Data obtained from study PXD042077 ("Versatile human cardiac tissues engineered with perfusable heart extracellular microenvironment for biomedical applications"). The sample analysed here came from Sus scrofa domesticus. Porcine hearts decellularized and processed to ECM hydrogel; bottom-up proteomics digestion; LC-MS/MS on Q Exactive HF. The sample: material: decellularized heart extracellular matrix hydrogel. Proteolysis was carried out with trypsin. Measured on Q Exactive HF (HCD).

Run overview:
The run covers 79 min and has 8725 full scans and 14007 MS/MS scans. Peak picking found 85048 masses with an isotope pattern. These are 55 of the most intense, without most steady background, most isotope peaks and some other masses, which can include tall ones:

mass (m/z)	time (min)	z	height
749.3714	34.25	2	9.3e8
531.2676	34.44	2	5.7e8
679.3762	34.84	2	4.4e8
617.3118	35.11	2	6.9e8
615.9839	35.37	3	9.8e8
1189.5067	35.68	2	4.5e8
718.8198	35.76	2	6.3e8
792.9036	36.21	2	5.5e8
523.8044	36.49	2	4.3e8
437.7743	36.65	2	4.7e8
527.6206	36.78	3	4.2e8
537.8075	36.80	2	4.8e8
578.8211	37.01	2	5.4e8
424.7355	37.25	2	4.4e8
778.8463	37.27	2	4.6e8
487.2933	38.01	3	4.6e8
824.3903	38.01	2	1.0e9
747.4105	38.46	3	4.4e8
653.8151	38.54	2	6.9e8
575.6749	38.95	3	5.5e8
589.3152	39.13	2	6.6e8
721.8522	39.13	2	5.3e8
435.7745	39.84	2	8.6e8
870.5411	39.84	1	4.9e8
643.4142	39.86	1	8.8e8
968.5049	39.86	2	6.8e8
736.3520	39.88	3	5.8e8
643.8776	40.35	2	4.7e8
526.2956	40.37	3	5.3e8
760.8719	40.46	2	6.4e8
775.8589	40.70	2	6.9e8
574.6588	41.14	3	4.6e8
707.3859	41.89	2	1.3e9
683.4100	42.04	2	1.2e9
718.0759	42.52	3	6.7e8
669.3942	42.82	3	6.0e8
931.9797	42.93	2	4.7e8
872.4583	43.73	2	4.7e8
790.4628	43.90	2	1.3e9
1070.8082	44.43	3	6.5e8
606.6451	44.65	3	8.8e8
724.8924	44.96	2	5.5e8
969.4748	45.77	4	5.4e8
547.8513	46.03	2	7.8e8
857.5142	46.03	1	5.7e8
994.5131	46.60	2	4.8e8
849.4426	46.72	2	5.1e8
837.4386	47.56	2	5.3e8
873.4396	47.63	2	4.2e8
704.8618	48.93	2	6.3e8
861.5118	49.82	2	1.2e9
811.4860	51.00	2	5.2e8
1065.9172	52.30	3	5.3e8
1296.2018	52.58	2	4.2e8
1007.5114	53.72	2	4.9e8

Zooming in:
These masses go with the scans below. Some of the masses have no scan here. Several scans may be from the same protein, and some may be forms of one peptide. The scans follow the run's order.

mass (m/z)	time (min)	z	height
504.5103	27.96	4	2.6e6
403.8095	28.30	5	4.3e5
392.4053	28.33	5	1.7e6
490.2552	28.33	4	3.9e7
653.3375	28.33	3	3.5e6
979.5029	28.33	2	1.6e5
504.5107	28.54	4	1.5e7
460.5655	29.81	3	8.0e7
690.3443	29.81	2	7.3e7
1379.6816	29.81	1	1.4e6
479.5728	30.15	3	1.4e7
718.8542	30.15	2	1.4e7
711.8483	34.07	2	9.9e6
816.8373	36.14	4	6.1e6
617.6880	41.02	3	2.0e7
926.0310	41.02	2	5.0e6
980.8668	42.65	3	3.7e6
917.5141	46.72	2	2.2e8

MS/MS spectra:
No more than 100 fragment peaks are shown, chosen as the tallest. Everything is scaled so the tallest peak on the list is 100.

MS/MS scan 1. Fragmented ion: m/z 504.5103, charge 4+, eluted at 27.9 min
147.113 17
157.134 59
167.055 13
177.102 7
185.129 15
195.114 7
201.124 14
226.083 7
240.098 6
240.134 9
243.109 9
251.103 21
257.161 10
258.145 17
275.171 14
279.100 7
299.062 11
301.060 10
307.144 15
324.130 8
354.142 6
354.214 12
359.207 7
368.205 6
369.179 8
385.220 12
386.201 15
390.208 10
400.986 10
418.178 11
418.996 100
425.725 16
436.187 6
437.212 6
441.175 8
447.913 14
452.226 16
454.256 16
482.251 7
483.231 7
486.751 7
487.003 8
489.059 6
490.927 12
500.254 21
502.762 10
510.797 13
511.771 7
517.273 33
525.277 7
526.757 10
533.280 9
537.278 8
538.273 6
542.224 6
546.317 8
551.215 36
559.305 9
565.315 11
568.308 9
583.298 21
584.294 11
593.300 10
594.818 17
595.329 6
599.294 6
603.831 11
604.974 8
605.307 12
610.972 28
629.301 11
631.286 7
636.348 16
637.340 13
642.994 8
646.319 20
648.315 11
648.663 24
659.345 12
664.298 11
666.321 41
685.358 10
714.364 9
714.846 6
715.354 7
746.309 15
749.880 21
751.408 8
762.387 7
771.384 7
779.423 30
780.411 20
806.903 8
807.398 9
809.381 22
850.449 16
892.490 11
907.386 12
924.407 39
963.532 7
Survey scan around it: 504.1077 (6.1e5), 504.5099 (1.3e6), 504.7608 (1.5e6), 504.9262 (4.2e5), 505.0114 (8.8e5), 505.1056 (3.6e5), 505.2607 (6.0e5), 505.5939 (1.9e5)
Peak annotations:
  147.113 y1
  275.171 y2
  517.273 y4
  646.319 y5
  809.381 y6
  924.407 y7
  526.757 y8^2+
  583.298 y9^2+
  610.972 y14^3+
  648.663 y15^3+
  486.751 y15^4+
  185.129 b2
  636.348 b5
  368.205 b6^2+
  850.449 b7
  425.725 b7^2+
  963.532 b8
  546.317 b9^2+
  603.831 b10^2+
  685.358 b11^2+
  749.880 b12^2+
  500.254 b12^3+
  806.903 b13^2+
  538.273 b13^3+
  257.161 y2-H2O
  258.145 y2-NH3
  385.220 y3-H2O
  386.201 y3-NH3
  629.301 y5-NH3
  907.386 y7-NH3
  359.207 b6-H2O^2+
  594.818 b10-H2O^2+
  157.134 a2
  437.212 internal-LEH(cam)
  452.226 internal-EH(cam)K
  537.278 internal-H(cam)KVD
  487.003 y15^4+ iso1
  807.398 b13^2+ iso1
Matches:
1. ALEH(cam)KVDLKDYENQQK	0.50
2. (cam)-ALEHKVDLKDYENQQK	0.10
3. ALEHK(cam)VDLKDYENQQK	0.05
4. something else	0.35
The doubt is over which residue is modified.
From: Fibrinogen alpha chain (A0A8D1JIP8), if the peptide is right

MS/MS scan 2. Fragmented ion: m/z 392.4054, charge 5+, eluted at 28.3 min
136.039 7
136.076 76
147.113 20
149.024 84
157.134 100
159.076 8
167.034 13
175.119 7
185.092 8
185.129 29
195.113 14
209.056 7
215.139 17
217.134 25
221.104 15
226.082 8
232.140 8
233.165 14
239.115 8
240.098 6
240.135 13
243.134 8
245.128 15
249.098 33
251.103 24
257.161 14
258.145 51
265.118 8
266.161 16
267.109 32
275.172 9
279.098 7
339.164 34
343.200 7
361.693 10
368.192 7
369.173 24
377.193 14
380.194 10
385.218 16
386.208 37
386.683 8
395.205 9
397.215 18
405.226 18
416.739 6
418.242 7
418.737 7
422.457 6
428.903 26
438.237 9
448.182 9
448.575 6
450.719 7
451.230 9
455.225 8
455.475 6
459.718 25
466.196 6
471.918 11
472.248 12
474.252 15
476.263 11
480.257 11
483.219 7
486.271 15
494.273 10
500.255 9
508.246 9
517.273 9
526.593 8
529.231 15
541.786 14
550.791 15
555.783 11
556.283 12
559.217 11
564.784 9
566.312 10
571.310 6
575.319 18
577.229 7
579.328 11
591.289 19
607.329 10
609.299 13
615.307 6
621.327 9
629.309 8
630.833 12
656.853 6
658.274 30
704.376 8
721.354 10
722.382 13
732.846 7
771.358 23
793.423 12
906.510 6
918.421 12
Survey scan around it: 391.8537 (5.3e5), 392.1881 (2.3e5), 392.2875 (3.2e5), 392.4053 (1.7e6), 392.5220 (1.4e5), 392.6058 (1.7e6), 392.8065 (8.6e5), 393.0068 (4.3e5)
Peak annotations:
  147.113 y1
  275.172 y2
  517.273 y4
  185.129 b2
  451.230 b4
  579.328 b5
  793.423 b7
  397.215 b7^2+
  906.510 b8
  575.319 b10^2+
  656.853 b11^2+
  438.237 b11^3+
  257.161 y2-H2O
  258.145 y2-NH3
  385.218 y3-H2O
  386.208 y3-NH3
  566.312 b10-H2O^2+
  157.134 a2
  343.200 internal-KVD
  377.193 internal-EHK-H2O
  380.194 internal-LEH
  395.205 internal-EHK
  480.257 internal-HKVD
  494.273 internal-EHKV
  136.076 Imm-Y
Matches:
1. ALEHKVDLKDYENQQK	0.99
From: Fibrinogen alpha chain (A0A8D1JIP8)

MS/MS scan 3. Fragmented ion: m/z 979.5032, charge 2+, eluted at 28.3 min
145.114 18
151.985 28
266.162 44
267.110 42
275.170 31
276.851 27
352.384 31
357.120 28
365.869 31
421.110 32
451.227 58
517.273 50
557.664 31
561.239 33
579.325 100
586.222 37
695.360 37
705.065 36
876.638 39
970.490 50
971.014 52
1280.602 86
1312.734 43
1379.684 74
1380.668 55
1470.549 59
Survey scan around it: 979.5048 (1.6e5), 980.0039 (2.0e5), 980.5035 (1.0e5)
Same neutral mass as scan 2, in a different charge state and at about the same time. Shared peaks include that scan's b4, b5, y2 and y4.
Peak annotations:
  275.170 y2
  517.273 y4
  1280.602 y10
  1379.684 y11
  451.227 b4
  579.325 b5
  970.490 p-H2O^2+
Matches:
1. ALEHKVDLKDYENQQK	0.90
From: Fibrinogen alpha chain (A0A8D1JIP8)

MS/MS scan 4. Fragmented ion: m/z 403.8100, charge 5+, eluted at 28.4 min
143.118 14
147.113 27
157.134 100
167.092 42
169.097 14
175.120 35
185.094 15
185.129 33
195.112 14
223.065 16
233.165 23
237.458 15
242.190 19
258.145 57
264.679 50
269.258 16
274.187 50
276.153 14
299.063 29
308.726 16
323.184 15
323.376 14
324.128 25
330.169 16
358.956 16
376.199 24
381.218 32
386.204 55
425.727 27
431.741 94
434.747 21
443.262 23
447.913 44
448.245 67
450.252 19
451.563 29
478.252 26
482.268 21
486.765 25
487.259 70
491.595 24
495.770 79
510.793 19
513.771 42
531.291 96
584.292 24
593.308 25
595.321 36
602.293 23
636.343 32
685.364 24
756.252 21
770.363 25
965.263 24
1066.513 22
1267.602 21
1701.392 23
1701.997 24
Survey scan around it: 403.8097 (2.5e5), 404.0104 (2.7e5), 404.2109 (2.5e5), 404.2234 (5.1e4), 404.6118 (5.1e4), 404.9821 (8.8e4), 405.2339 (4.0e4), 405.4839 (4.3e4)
Peak annotations:
  147.113 y1
  185.129 b2
  636.343 b5
  425.727 b7^2+
  482.268 b8^2+
  685.364 b11^2+
  258.145 y2-NH3
  386.204 y3-NH3
  595.321 b10-NH3^2+
  157.134 a2
Matches:
1. ALEH(cam)KVDLKDYENQQK	0.25
2. (cam)-ALEHKVDLKDYENQQK	0.10
3. something else	0.65
The doubt is over which residue is modified.
From: Fibrinogen alpha chain (A0A8D1JIP8), if the peptide is right

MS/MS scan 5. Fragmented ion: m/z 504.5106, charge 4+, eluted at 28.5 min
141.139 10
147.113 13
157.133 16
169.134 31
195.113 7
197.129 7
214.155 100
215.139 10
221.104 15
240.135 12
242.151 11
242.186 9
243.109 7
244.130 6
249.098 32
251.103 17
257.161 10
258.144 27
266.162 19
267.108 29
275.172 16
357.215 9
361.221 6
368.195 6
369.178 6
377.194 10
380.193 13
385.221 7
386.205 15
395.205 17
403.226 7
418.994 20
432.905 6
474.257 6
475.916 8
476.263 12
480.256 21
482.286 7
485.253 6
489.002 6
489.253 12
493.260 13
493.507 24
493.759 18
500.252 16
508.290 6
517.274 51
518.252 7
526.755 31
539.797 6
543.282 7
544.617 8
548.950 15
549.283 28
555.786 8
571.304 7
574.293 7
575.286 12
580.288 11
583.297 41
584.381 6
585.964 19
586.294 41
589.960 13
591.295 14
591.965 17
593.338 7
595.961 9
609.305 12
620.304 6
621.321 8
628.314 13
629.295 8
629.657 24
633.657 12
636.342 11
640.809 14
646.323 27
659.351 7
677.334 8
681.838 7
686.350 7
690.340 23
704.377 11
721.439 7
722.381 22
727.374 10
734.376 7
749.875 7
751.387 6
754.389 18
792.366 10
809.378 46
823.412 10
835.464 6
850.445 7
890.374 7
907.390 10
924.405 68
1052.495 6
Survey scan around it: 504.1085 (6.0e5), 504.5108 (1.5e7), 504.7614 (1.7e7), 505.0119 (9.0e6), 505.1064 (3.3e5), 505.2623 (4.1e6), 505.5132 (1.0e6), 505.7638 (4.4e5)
Relative to scan 3, the neutral mass is about 57.02 Da heavier. Shared peaks include scan 3's y2 and y4. Moved by the same mass: that scan's b5 to 636.342.
Peak annotations:
  147.113 y1
  275.172 y2
  403.226 y3
  517.274 y4
  646.323 y5
  809.378 y6
  924.405 y7
  1052.495 y8
  526.755 y8^2+
  583.297 y9^2+
  640.809 y10^2+
  690.340 y11^2+
  754.389 y12^2+
  548.950 y13^3+
  591.965 y14^3+
  629.657 y15^3+
  242.151 b2
  636.342 b5
  850.445 b7
  749.875 b12^2+
  500.252 b12^3+
  257.161 y2-H2O
  258.144 y2-NH3
  385.221 y3-H2O
  386.205 y3-NH3
  628.314 y5-H2O
  629.295 y5-NH3
  907.390 y7-NH3
  574.293 y9-H2O^2+
  681.838 y11-NH3^2+
  214.155 a2
  242.186 internal-LK
  243.109 internal-NQ
  244.130 internal-KD
  249.098 internal-EH-H2O
  266.162 internal-HK
  267.108 internal-EH
  357.215 internal-DLK
  377.194 internal-EHK-H2O
  380.193 internal-LEH
  395.205 internal-EHK
  480.256 internal-HKVD
  508.290 internal-LEHK
  549.283 y13^3+ iso1
Matches:
1. (cam)-ALEHKVDLKDYENQQK	0.75
2. ALEH(cam)KVDLKDYENQQK	0.05
3. something else	0.20
The doubt is over which residue is modified.
From: Fibrinogen alpha chain (A0A8D1JIP8)

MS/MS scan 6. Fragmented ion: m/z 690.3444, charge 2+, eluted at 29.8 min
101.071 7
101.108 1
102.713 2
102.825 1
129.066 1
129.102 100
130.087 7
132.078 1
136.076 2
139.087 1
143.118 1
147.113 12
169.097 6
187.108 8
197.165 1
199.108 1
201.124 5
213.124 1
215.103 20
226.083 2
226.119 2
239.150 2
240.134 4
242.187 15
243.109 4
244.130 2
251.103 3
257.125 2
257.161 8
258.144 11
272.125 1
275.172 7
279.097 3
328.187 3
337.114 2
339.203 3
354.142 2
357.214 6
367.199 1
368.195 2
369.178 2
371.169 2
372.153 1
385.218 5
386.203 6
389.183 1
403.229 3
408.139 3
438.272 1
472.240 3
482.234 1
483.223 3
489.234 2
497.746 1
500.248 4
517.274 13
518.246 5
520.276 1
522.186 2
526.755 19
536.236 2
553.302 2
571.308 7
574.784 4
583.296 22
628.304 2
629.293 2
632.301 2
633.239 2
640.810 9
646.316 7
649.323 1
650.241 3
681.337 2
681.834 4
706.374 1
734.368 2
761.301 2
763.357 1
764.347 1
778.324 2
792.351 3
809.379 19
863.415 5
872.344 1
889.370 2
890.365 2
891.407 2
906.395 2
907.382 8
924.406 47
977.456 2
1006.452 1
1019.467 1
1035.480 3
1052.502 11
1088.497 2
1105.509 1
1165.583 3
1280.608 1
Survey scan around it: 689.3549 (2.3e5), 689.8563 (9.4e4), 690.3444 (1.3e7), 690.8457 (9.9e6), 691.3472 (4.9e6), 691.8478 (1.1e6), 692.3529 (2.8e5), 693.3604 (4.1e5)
Against scan 2, this peptide measures about 578.32 Da lighter. The peaks in common include that scan's y1, y2 and y4. Shifted by that mass: scan 2's b7 to 215.103 (b2 here), b8 to 328.187 (b3 here).
Peak annotations:
  147.113 y1
  275.172 y2
  403.229 y3
  517.274 y4
  646.316 y5
  809.379 y6
  924.406 y7
  1052.502 y8
  526.755 y8^2+
  1165.583 y9
  583.296 y9^2+
  1280.608 y10
  640.810 y10^2+
  215.103 b2
  328.187 b3
  571.308 b5
  734.368 b6
  863.415 b7
  977.456 b8
  489.234 b8^2+
  1105.509 b9
  129.102 y1-H2O
  130.087 y1-NH3
  257.161 y2-H2O
  258.144 y2-NH3
  385.218 y3-H2O
  386.203 y3-NH3
  500.248 y4-NH3
  628.304 y5-H2O
  629.293 y5-NH3
  792.351 y6-NH3
  906.395 y7-H2O
  907.382 y7-NH3
  1035.480 y8-NH3
  574.784 y9-NH3^2+
  632.301 y10-NH3^2+
  438.272 b4-H2O
  553.302 b5-H2O
  1088.497 b9-NH3
  187.108 a2
  706.374 a6
  681.337 p-H2O^2+
  681.834 p-NH3^2+
  242.187 internal-LK
  243.109 internal-NQ
  244.130 internal-KD
  251.103 internal-DY-CO
  257.125 internal-QQ
  279.097 internal-DY
  354.142 internal-ENQ-H2O
  357.214 internal-DLK
  371.169 internal-NQQ
  372.153 internal-ENQ
  408.139 internal-DYE
  472.240 internal-DLKD
  520.276 internal-LKDY
  522.186 internal-DYEN
  536.236 internal-KDYE
  101.071 Imm-Q
  101.108 Imm-K
  136.076 Imm-Y
Matches:
1. VDLKDYENQQK	0.99
From: Fibrinogen alpha chain (A0A8D1JIP8)

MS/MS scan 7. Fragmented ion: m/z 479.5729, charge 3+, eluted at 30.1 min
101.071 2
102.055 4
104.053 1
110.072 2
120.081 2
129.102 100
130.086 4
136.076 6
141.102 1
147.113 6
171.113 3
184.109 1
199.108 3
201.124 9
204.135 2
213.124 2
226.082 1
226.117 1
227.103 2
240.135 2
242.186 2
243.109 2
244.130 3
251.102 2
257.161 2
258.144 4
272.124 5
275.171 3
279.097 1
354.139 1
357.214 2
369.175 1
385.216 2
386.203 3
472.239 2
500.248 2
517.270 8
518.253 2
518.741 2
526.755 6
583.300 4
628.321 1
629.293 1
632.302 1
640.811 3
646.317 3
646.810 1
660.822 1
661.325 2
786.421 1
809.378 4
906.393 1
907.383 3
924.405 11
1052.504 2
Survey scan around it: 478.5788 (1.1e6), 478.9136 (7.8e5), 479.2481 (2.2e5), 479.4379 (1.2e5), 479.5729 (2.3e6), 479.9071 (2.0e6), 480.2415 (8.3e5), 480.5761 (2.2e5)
Relative to scan 6, the neutral mass is about 57.02 Da heavier. Shared peaks include scan 6's y4, y5, y6, y7, y8, y8^2+, y9^2+ and y10^2+. Shifted by that mass: that scan's b2 to 272.124.
Peak annotations:
  147.113 y1
  275.171 y2
  517.270 y4
  646.317 y5
  809.378 y6
  924.405 y7
  1052.504 y8
  526.755 y8^2+
  583.300 y9^2+
  640.811 y10^2+
  272.124 b2
  130.086 y1-NH3
  257.161 y2-H2O
  258.144 y2-NH3
  385.216 y3-H2O
  386.203 y3-NH3
  500.248 y4-NH3
  629.293 y5-NH3
  906.393 y7-H2O
  907.383 y7-NH3
  632.302 y10-NH3^2+
  129.102 a1
  244.130 a2
  357.214 a3
  242.186 internal-LK
  243.109 internal-NQ
  251.102 internal-DY-CO
  279.097 internal-DY
  472.239 internal-DLKD
  101.071 Imm-Q
  102.055 Imm-E
  136.076 Imm-Y
Matches:
1. (cam)-VDLKDYENQQK	0.90
From: Fibrinogen alpha chain (A0A8D1JIP8)

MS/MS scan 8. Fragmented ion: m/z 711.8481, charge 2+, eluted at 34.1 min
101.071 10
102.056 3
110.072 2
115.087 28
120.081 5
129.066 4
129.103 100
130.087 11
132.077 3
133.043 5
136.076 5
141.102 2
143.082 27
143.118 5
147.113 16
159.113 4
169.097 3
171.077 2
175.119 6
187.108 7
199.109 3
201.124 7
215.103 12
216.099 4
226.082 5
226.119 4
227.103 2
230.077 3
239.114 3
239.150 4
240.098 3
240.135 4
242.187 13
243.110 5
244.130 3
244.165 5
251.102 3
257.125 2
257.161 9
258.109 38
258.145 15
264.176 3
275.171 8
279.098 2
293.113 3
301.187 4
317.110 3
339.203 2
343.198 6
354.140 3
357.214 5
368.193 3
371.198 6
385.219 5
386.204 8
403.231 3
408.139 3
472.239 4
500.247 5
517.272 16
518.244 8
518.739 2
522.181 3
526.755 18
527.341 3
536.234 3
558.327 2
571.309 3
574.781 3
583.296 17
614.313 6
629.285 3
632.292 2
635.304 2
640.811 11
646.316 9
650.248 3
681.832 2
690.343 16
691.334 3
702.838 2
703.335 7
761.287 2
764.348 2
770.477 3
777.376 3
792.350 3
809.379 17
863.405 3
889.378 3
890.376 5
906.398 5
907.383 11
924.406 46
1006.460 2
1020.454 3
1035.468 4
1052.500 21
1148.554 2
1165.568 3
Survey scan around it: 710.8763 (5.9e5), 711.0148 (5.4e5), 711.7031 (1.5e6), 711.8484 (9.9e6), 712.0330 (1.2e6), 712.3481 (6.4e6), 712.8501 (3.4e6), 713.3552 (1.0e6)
Against scan 7, the neutral mass is about 14.02 Da lighter. Recurring here: that scan's y4, y5, y6, y7, y8, y8^2+, y9^2+ and y10^2+. Shifted by that mass: that scan's b2 to 258.109.
Peak annotations:
  147.113 y1
  275.171 y2
  403.231 y3
  517.272 y4
  646.316 y5
  809.379 y6
  924.406 y7
  1052.500 y8
  526.755 y8^2+
  583.296 y9^2+
  640.811 y10^2+
  143.082 b1
  258.109 b2
  614.313 b5
  777.376 b6
  1020.454 b8
  129.103 y1-H2O
  130.087 y1-NH3
  257.161 y2-H2O
  258.145 y2-NH3
  385.219 y3-H2O
  386.204 y3-NH3
  500.247 y4-NH3
  629.285 y5-NH3
  792.350 y6-NH3
  906.398 y7-H2O
  907.383 y7-NH3
  1035.468 y8-NH3
  518.244 y8-NH3^2+
  1148.554 y9-NH3
  574.781 y9-NH3^2+
  632.292 y10-NH3^2+
  240.098 b2-H2O
  115.087 a1
  343.198 a3
  702.838 p-H2O^2+
  703.335 p-NH3^2+
  242.187 internal-LK
  243.110 internal-NQ
  244.130 internal-KD
  251.102 internal-DY-CO
  257.125 internal-QQ
  279.098 internal-DY
  293.113 internal-YE
  357.214 internal-DLK
  408.139 internal-DYE
  472.239 internal-DLKD
  522.181 internal-DYEN
  536.234 internal-KDYE
  101.071 Imm-Q
  102.056 Imm-E
  136.076 Imm-Y
Matches:
1. (carb)-VDLKDYENQQK	0.90
From: Fibrinogen alpha chain (A0A8D1JIP8)

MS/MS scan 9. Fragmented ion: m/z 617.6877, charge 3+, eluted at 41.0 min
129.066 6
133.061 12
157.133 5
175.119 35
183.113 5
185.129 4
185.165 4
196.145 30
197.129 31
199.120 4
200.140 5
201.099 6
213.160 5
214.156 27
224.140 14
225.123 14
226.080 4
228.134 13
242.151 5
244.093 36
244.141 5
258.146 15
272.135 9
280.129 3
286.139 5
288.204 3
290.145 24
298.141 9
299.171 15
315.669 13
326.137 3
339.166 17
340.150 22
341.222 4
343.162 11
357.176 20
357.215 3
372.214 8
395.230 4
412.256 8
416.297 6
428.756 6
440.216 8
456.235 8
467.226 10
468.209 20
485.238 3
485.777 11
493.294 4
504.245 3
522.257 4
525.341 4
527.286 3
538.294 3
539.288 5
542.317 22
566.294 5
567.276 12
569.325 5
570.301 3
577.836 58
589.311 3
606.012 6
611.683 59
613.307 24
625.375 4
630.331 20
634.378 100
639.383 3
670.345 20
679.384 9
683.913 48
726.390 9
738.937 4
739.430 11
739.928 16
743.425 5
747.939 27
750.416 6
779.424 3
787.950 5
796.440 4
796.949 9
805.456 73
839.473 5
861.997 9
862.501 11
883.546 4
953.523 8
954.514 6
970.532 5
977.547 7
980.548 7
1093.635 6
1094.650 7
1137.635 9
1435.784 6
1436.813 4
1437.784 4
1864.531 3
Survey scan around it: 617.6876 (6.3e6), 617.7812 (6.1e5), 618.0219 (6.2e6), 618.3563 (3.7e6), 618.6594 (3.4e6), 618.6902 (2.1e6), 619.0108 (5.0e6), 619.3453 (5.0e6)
Peak annotations:
  175.119 y1
  290.145 y2
  630.331 y5
  315.669 y5^2+
  743.425 y6
  372.214 y6^2+
  428.756 y7^2+
  970.532 y8
  485.777 y8^2+
  542.317 y9^2+
  577.836 y10^2+
  634.378 y11^2+
  683.913 y12^2+
  747.939 y13^2+
  805.456 y14^2+
  861.997 y15^2+
  242.151 b2
  357.176 b3
  485.238 b4
  272.135 y2-H2O
  613.307 y5-NH3
  726.390 y6-NH3
  839.473 y7-NH3
  953.523 y8-NH3
  1137.635 y10-NH3
  569.325 y10-NH3^2+
  625.375 y11-H2O^2+
  738.937 y13-H2O^2+
  739.430 y13-NH3^2+
  796.440 y14-H2O^2+
  796.949 y14-NH3^2+
  224.140 b2-H2O
  225.123 b2-NH3
  339.166 b3-H2O
  340.150 b3-NH3
  467.226 b4-H2O
  468.209 b4-NH3
  566.294 b5-H2O
  567.276 b5-NH3
  679.384 b6-H2O
  750.416 b7-H2O
  977.547 b9-H2O
  214.156 a2
  611.683 p-H2O^3+
  157.133 internal-IA-CO
  185.129 internal-IA
  185.165 internal-VI-CO
  200.140 internal-QV-CO
  213.160 internal-VI
  228.134 internal-QV
  244.093 internal-DQ
  244.141 internal-SR
  299.171 internal-AIN
  341.222 internal-QVI
  343.162 internal-DQV
  412.256 internal-QVIA
  739.928 y13-NH3^2+ iso1
  862.501 y15^2+ iso1
Matches:
1. QLDQVIAINLLPSRDR	0.99
From: Fibrinogen alpha chain (A0A8D1JIP8)

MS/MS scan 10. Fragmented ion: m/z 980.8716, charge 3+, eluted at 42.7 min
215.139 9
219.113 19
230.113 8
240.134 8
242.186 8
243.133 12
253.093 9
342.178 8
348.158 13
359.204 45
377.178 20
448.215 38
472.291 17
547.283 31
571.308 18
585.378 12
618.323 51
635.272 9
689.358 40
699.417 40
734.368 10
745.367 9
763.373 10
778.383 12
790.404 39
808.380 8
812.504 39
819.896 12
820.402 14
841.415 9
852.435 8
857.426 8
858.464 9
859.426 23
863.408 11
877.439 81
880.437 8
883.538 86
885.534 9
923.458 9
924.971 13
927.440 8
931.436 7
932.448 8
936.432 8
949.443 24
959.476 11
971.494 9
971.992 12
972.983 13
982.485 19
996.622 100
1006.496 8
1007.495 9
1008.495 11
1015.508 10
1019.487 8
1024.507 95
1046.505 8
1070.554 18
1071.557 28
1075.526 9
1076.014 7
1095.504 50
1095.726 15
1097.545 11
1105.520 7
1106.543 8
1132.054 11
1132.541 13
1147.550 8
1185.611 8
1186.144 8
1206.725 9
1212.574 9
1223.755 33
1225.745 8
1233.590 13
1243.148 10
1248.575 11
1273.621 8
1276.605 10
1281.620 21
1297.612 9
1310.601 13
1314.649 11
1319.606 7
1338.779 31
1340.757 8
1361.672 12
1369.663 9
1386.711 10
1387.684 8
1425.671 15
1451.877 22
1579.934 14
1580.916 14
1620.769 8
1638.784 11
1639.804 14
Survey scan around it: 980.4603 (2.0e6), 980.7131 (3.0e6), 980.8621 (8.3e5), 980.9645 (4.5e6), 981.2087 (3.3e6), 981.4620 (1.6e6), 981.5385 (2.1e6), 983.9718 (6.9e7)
Compared with scan 6, this peptide measures about 1560.92 Da heavier. Recurring here: that scan's b5, b6, b7 and b9.
Peak annotations:
  359.204 y3
  472.291 y4
  585.378 y5
  699.417 y6
  812.504 y7
  883.538 y8
  996.622 y9
  1223.755 y11
  1338.779 y12
  1451.877 y13
  1579.934 y14
  1243.148 y21^2+
  571.308 b5
  734.368 b6
  863.408 b7
  1105.520 b9
  1233.590 b10
  1361.672 b11
  745.367 b12^2+
  859.426 b14^2+
  923.458 b15^2+
  972.983 b16^2+
  342.178 y3-NH3
  1206.725 y11-NH3
Matches:
1. VDLKDYENQQKQLDQVIAINLLPSR	0.90
From: Fibrinogen alpha chain (A0A8D1JIP8)

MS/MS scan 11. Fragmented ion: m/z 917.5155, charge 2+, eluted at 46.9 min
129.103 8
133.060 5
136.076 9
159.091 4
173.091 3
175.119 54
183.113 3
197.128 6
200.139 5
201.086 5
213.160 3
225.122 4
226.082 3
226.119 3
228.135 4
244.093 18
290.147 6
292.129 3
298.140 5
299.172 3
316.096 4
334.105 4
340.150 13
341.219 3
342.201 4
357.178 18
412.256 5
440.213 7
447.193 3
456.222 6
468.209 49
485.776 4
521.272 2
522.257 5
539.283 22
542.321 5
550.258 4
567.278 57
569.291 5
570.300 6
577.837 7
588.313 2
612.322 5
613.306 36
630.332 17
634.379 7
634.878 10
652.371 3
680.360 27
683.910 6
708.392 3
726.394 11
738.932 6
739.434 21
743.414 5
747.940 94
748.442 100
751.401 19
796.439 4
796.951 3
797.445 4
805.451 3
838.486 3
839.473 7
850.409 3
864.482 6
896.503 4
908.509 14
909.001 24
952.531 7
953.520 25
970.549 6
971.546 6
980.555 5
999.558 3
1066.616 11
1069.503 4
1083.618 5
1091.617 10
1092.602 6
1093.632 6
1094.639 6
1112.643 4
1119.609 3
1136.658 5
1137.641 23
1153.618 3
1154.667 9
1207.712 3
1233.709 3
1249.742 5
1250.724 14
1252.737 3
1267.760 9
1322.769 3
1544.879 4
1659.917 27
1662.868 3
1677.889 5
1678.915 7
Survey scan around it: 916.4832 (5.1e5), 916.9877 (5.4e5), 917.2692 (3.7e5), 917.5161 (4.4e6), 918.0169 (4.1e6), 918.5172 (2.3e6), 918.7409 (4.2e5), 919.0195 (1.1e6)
Against scan 9, the neutral mass is about 17.02 Da lighter. Recurring here: that scan's y8, y8^2+, y9^2+, y10^2+, y11^2+, y12^2+, y13^2+ and y14^2+. Moved by the same mass: scan 9's b2 to 225.122, b3 to 340.150, b4 to 468.209.
Peak annotations:
  175.119 y1
  290.147 y2
  630.332 y5
  743.414 y6
  970.549 y8
  485.776 y8^2+
  1083.618 y9
  542.321 y9^2+
  1154.667 y10
  577.837 y10^2+
  1267.760 y11
  634.379 y11^2+
  683.910 y12^2+
  747.940 y13^2+
  805.451 y14^2+
  225.122 b2
  340.150 b3
  468.209 b4
  567.278 b5
  680.360 b6
  751.401 b7
  864.482 b8
  1091.617 b10
  1544.879 b14
  1659.917 b15
  612.322 y5-H2O
  613.306 y5-NH3
  726.394 y6-NH3
  838.486 y7-H2O
  839.473 y7-NH3
  952.531 y8-H2O
  953.520 y8-NH3
  1066.616 y9-NH3
  1136.658 y10-H2O
  1137.641 y10-NH3
  1249.742 y11-H2O
  1250.724 y11-NH3
  738.932 y13-H2O^2+
  739.434 y13-NH3^2+
  796.439 y14-H2O^2+
  796.951 y14-NH3^2+
  550.258 b5-NH3
  197.128 a2
  440.213 a4
  539.283 a5
  652.371 a6
  908.509 p-H2O^2+
  909.001 p-NH3^2+
  200.139 internal-QV-CO
  213.160 internal-VI
  228.135 internal-QV
  244.093 internal-DQ
  299.172 internal-AIN
  341.219 internal-QVI
  357.178 internal-LDQ
  412.256 internal-QVIA
  456.222 internal-PSRD
  634.878 y11^2+ iso1
  748.442 y13^2+ iso1
  797.445 y14-NH3^2+ iso1
  971.546 y8 iso1
Matches:
1. (pyro)-QLDQVIAINLLPSRDR	0.99
From: Fibrinogen alpha chain (A0A8D1JIP8)

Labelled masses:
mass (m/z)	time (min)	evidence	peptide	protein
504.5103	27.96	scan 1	ALEH(cam)KVDLKDYENQQK (only a guess)	Fibrinogen alpha chain (A0A8D1JIP8), if the peptide is right
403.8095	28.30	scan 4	ALEH(cam)KVDLKDYENQQK (only a guess)	Fibrinogen alpha chain (A0A8D1JIP8), if the peptide is right
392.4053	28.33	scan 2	ALEHKVDLKDYENQQK	Fibrinogen alpha chain (A0A8D1JIP8)
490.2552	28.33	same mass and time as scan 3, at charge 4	ALEHKVDLKDYENQQK	Fibrinogen alpha chain (A0A8D1JIP8)
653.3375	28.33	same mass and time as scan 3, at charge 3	ALEHKVDLKDYENQQK	Fibrinogen alpha chain (A0A8D1JIP8)
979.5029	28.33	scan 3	ALEHKVDLKDYENQQK	Fibrinogen alpha chain (A0A8D1JIP8)
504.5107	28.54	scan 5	(cam)-ALEHKVDLKDYENQQK (site uncertain)	Fibrinogen alpha chain (A0A8D1JIP8)
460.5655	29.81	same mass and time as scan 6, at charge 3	VDLKDYENQQK	Fibrinogen alpha chain (A0A8D1JIP8)
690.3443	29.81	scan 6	VDLKDYENQQK	Fibrinogen alpha chain (A0A8D1JIP8)
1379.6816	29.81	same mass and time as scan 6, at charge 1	VDLKDYENQQK	Fibrinogen alpha chain (A0A8D1JIP8)
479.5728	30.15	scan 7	(cam)-VDLKDYENQQK	Fibrinogen alpha chain (A0A8D1JIP8)
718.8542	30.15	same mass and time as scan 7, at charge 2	(cam)-VDLKDYENQQK	Fibrinogen alpha chain (A0A8D1JIP8)
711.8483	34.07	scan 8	(carb)-VDLKDYENQQK	Fibrinogen alpha chain (A0A8D1JIP8)
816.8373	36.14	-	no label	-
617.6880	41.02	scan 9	QLDQVIAINLLPSRDR	Fibrinogen alpha chain (A0A8D1JIP8)
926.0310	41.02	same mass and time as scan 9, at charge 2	QLDQVIAINLLPSRDR	Fibrinogen alpha chain (A0A8D1JIP8)
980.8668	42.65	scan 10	VDLKDYENQQKQLDQVIAINLLPSR	Fibrinogen alpha chain (A0A8D1JIP8)
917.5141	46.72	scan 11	(pyro)-QLDQVIAINLLPSRDR	Fibrinogen alpha chain (A0A8D1JIP8)

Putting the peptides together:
- Scans 2, 3, 5, 6, 7, 8, 9, 10 and 11: 4 peptides of Fibrinogen alpha chain (A0A8D1JIP8). These scans cover residues 188-219 of its 923 residues. Scans 1 and 4 may belong here too.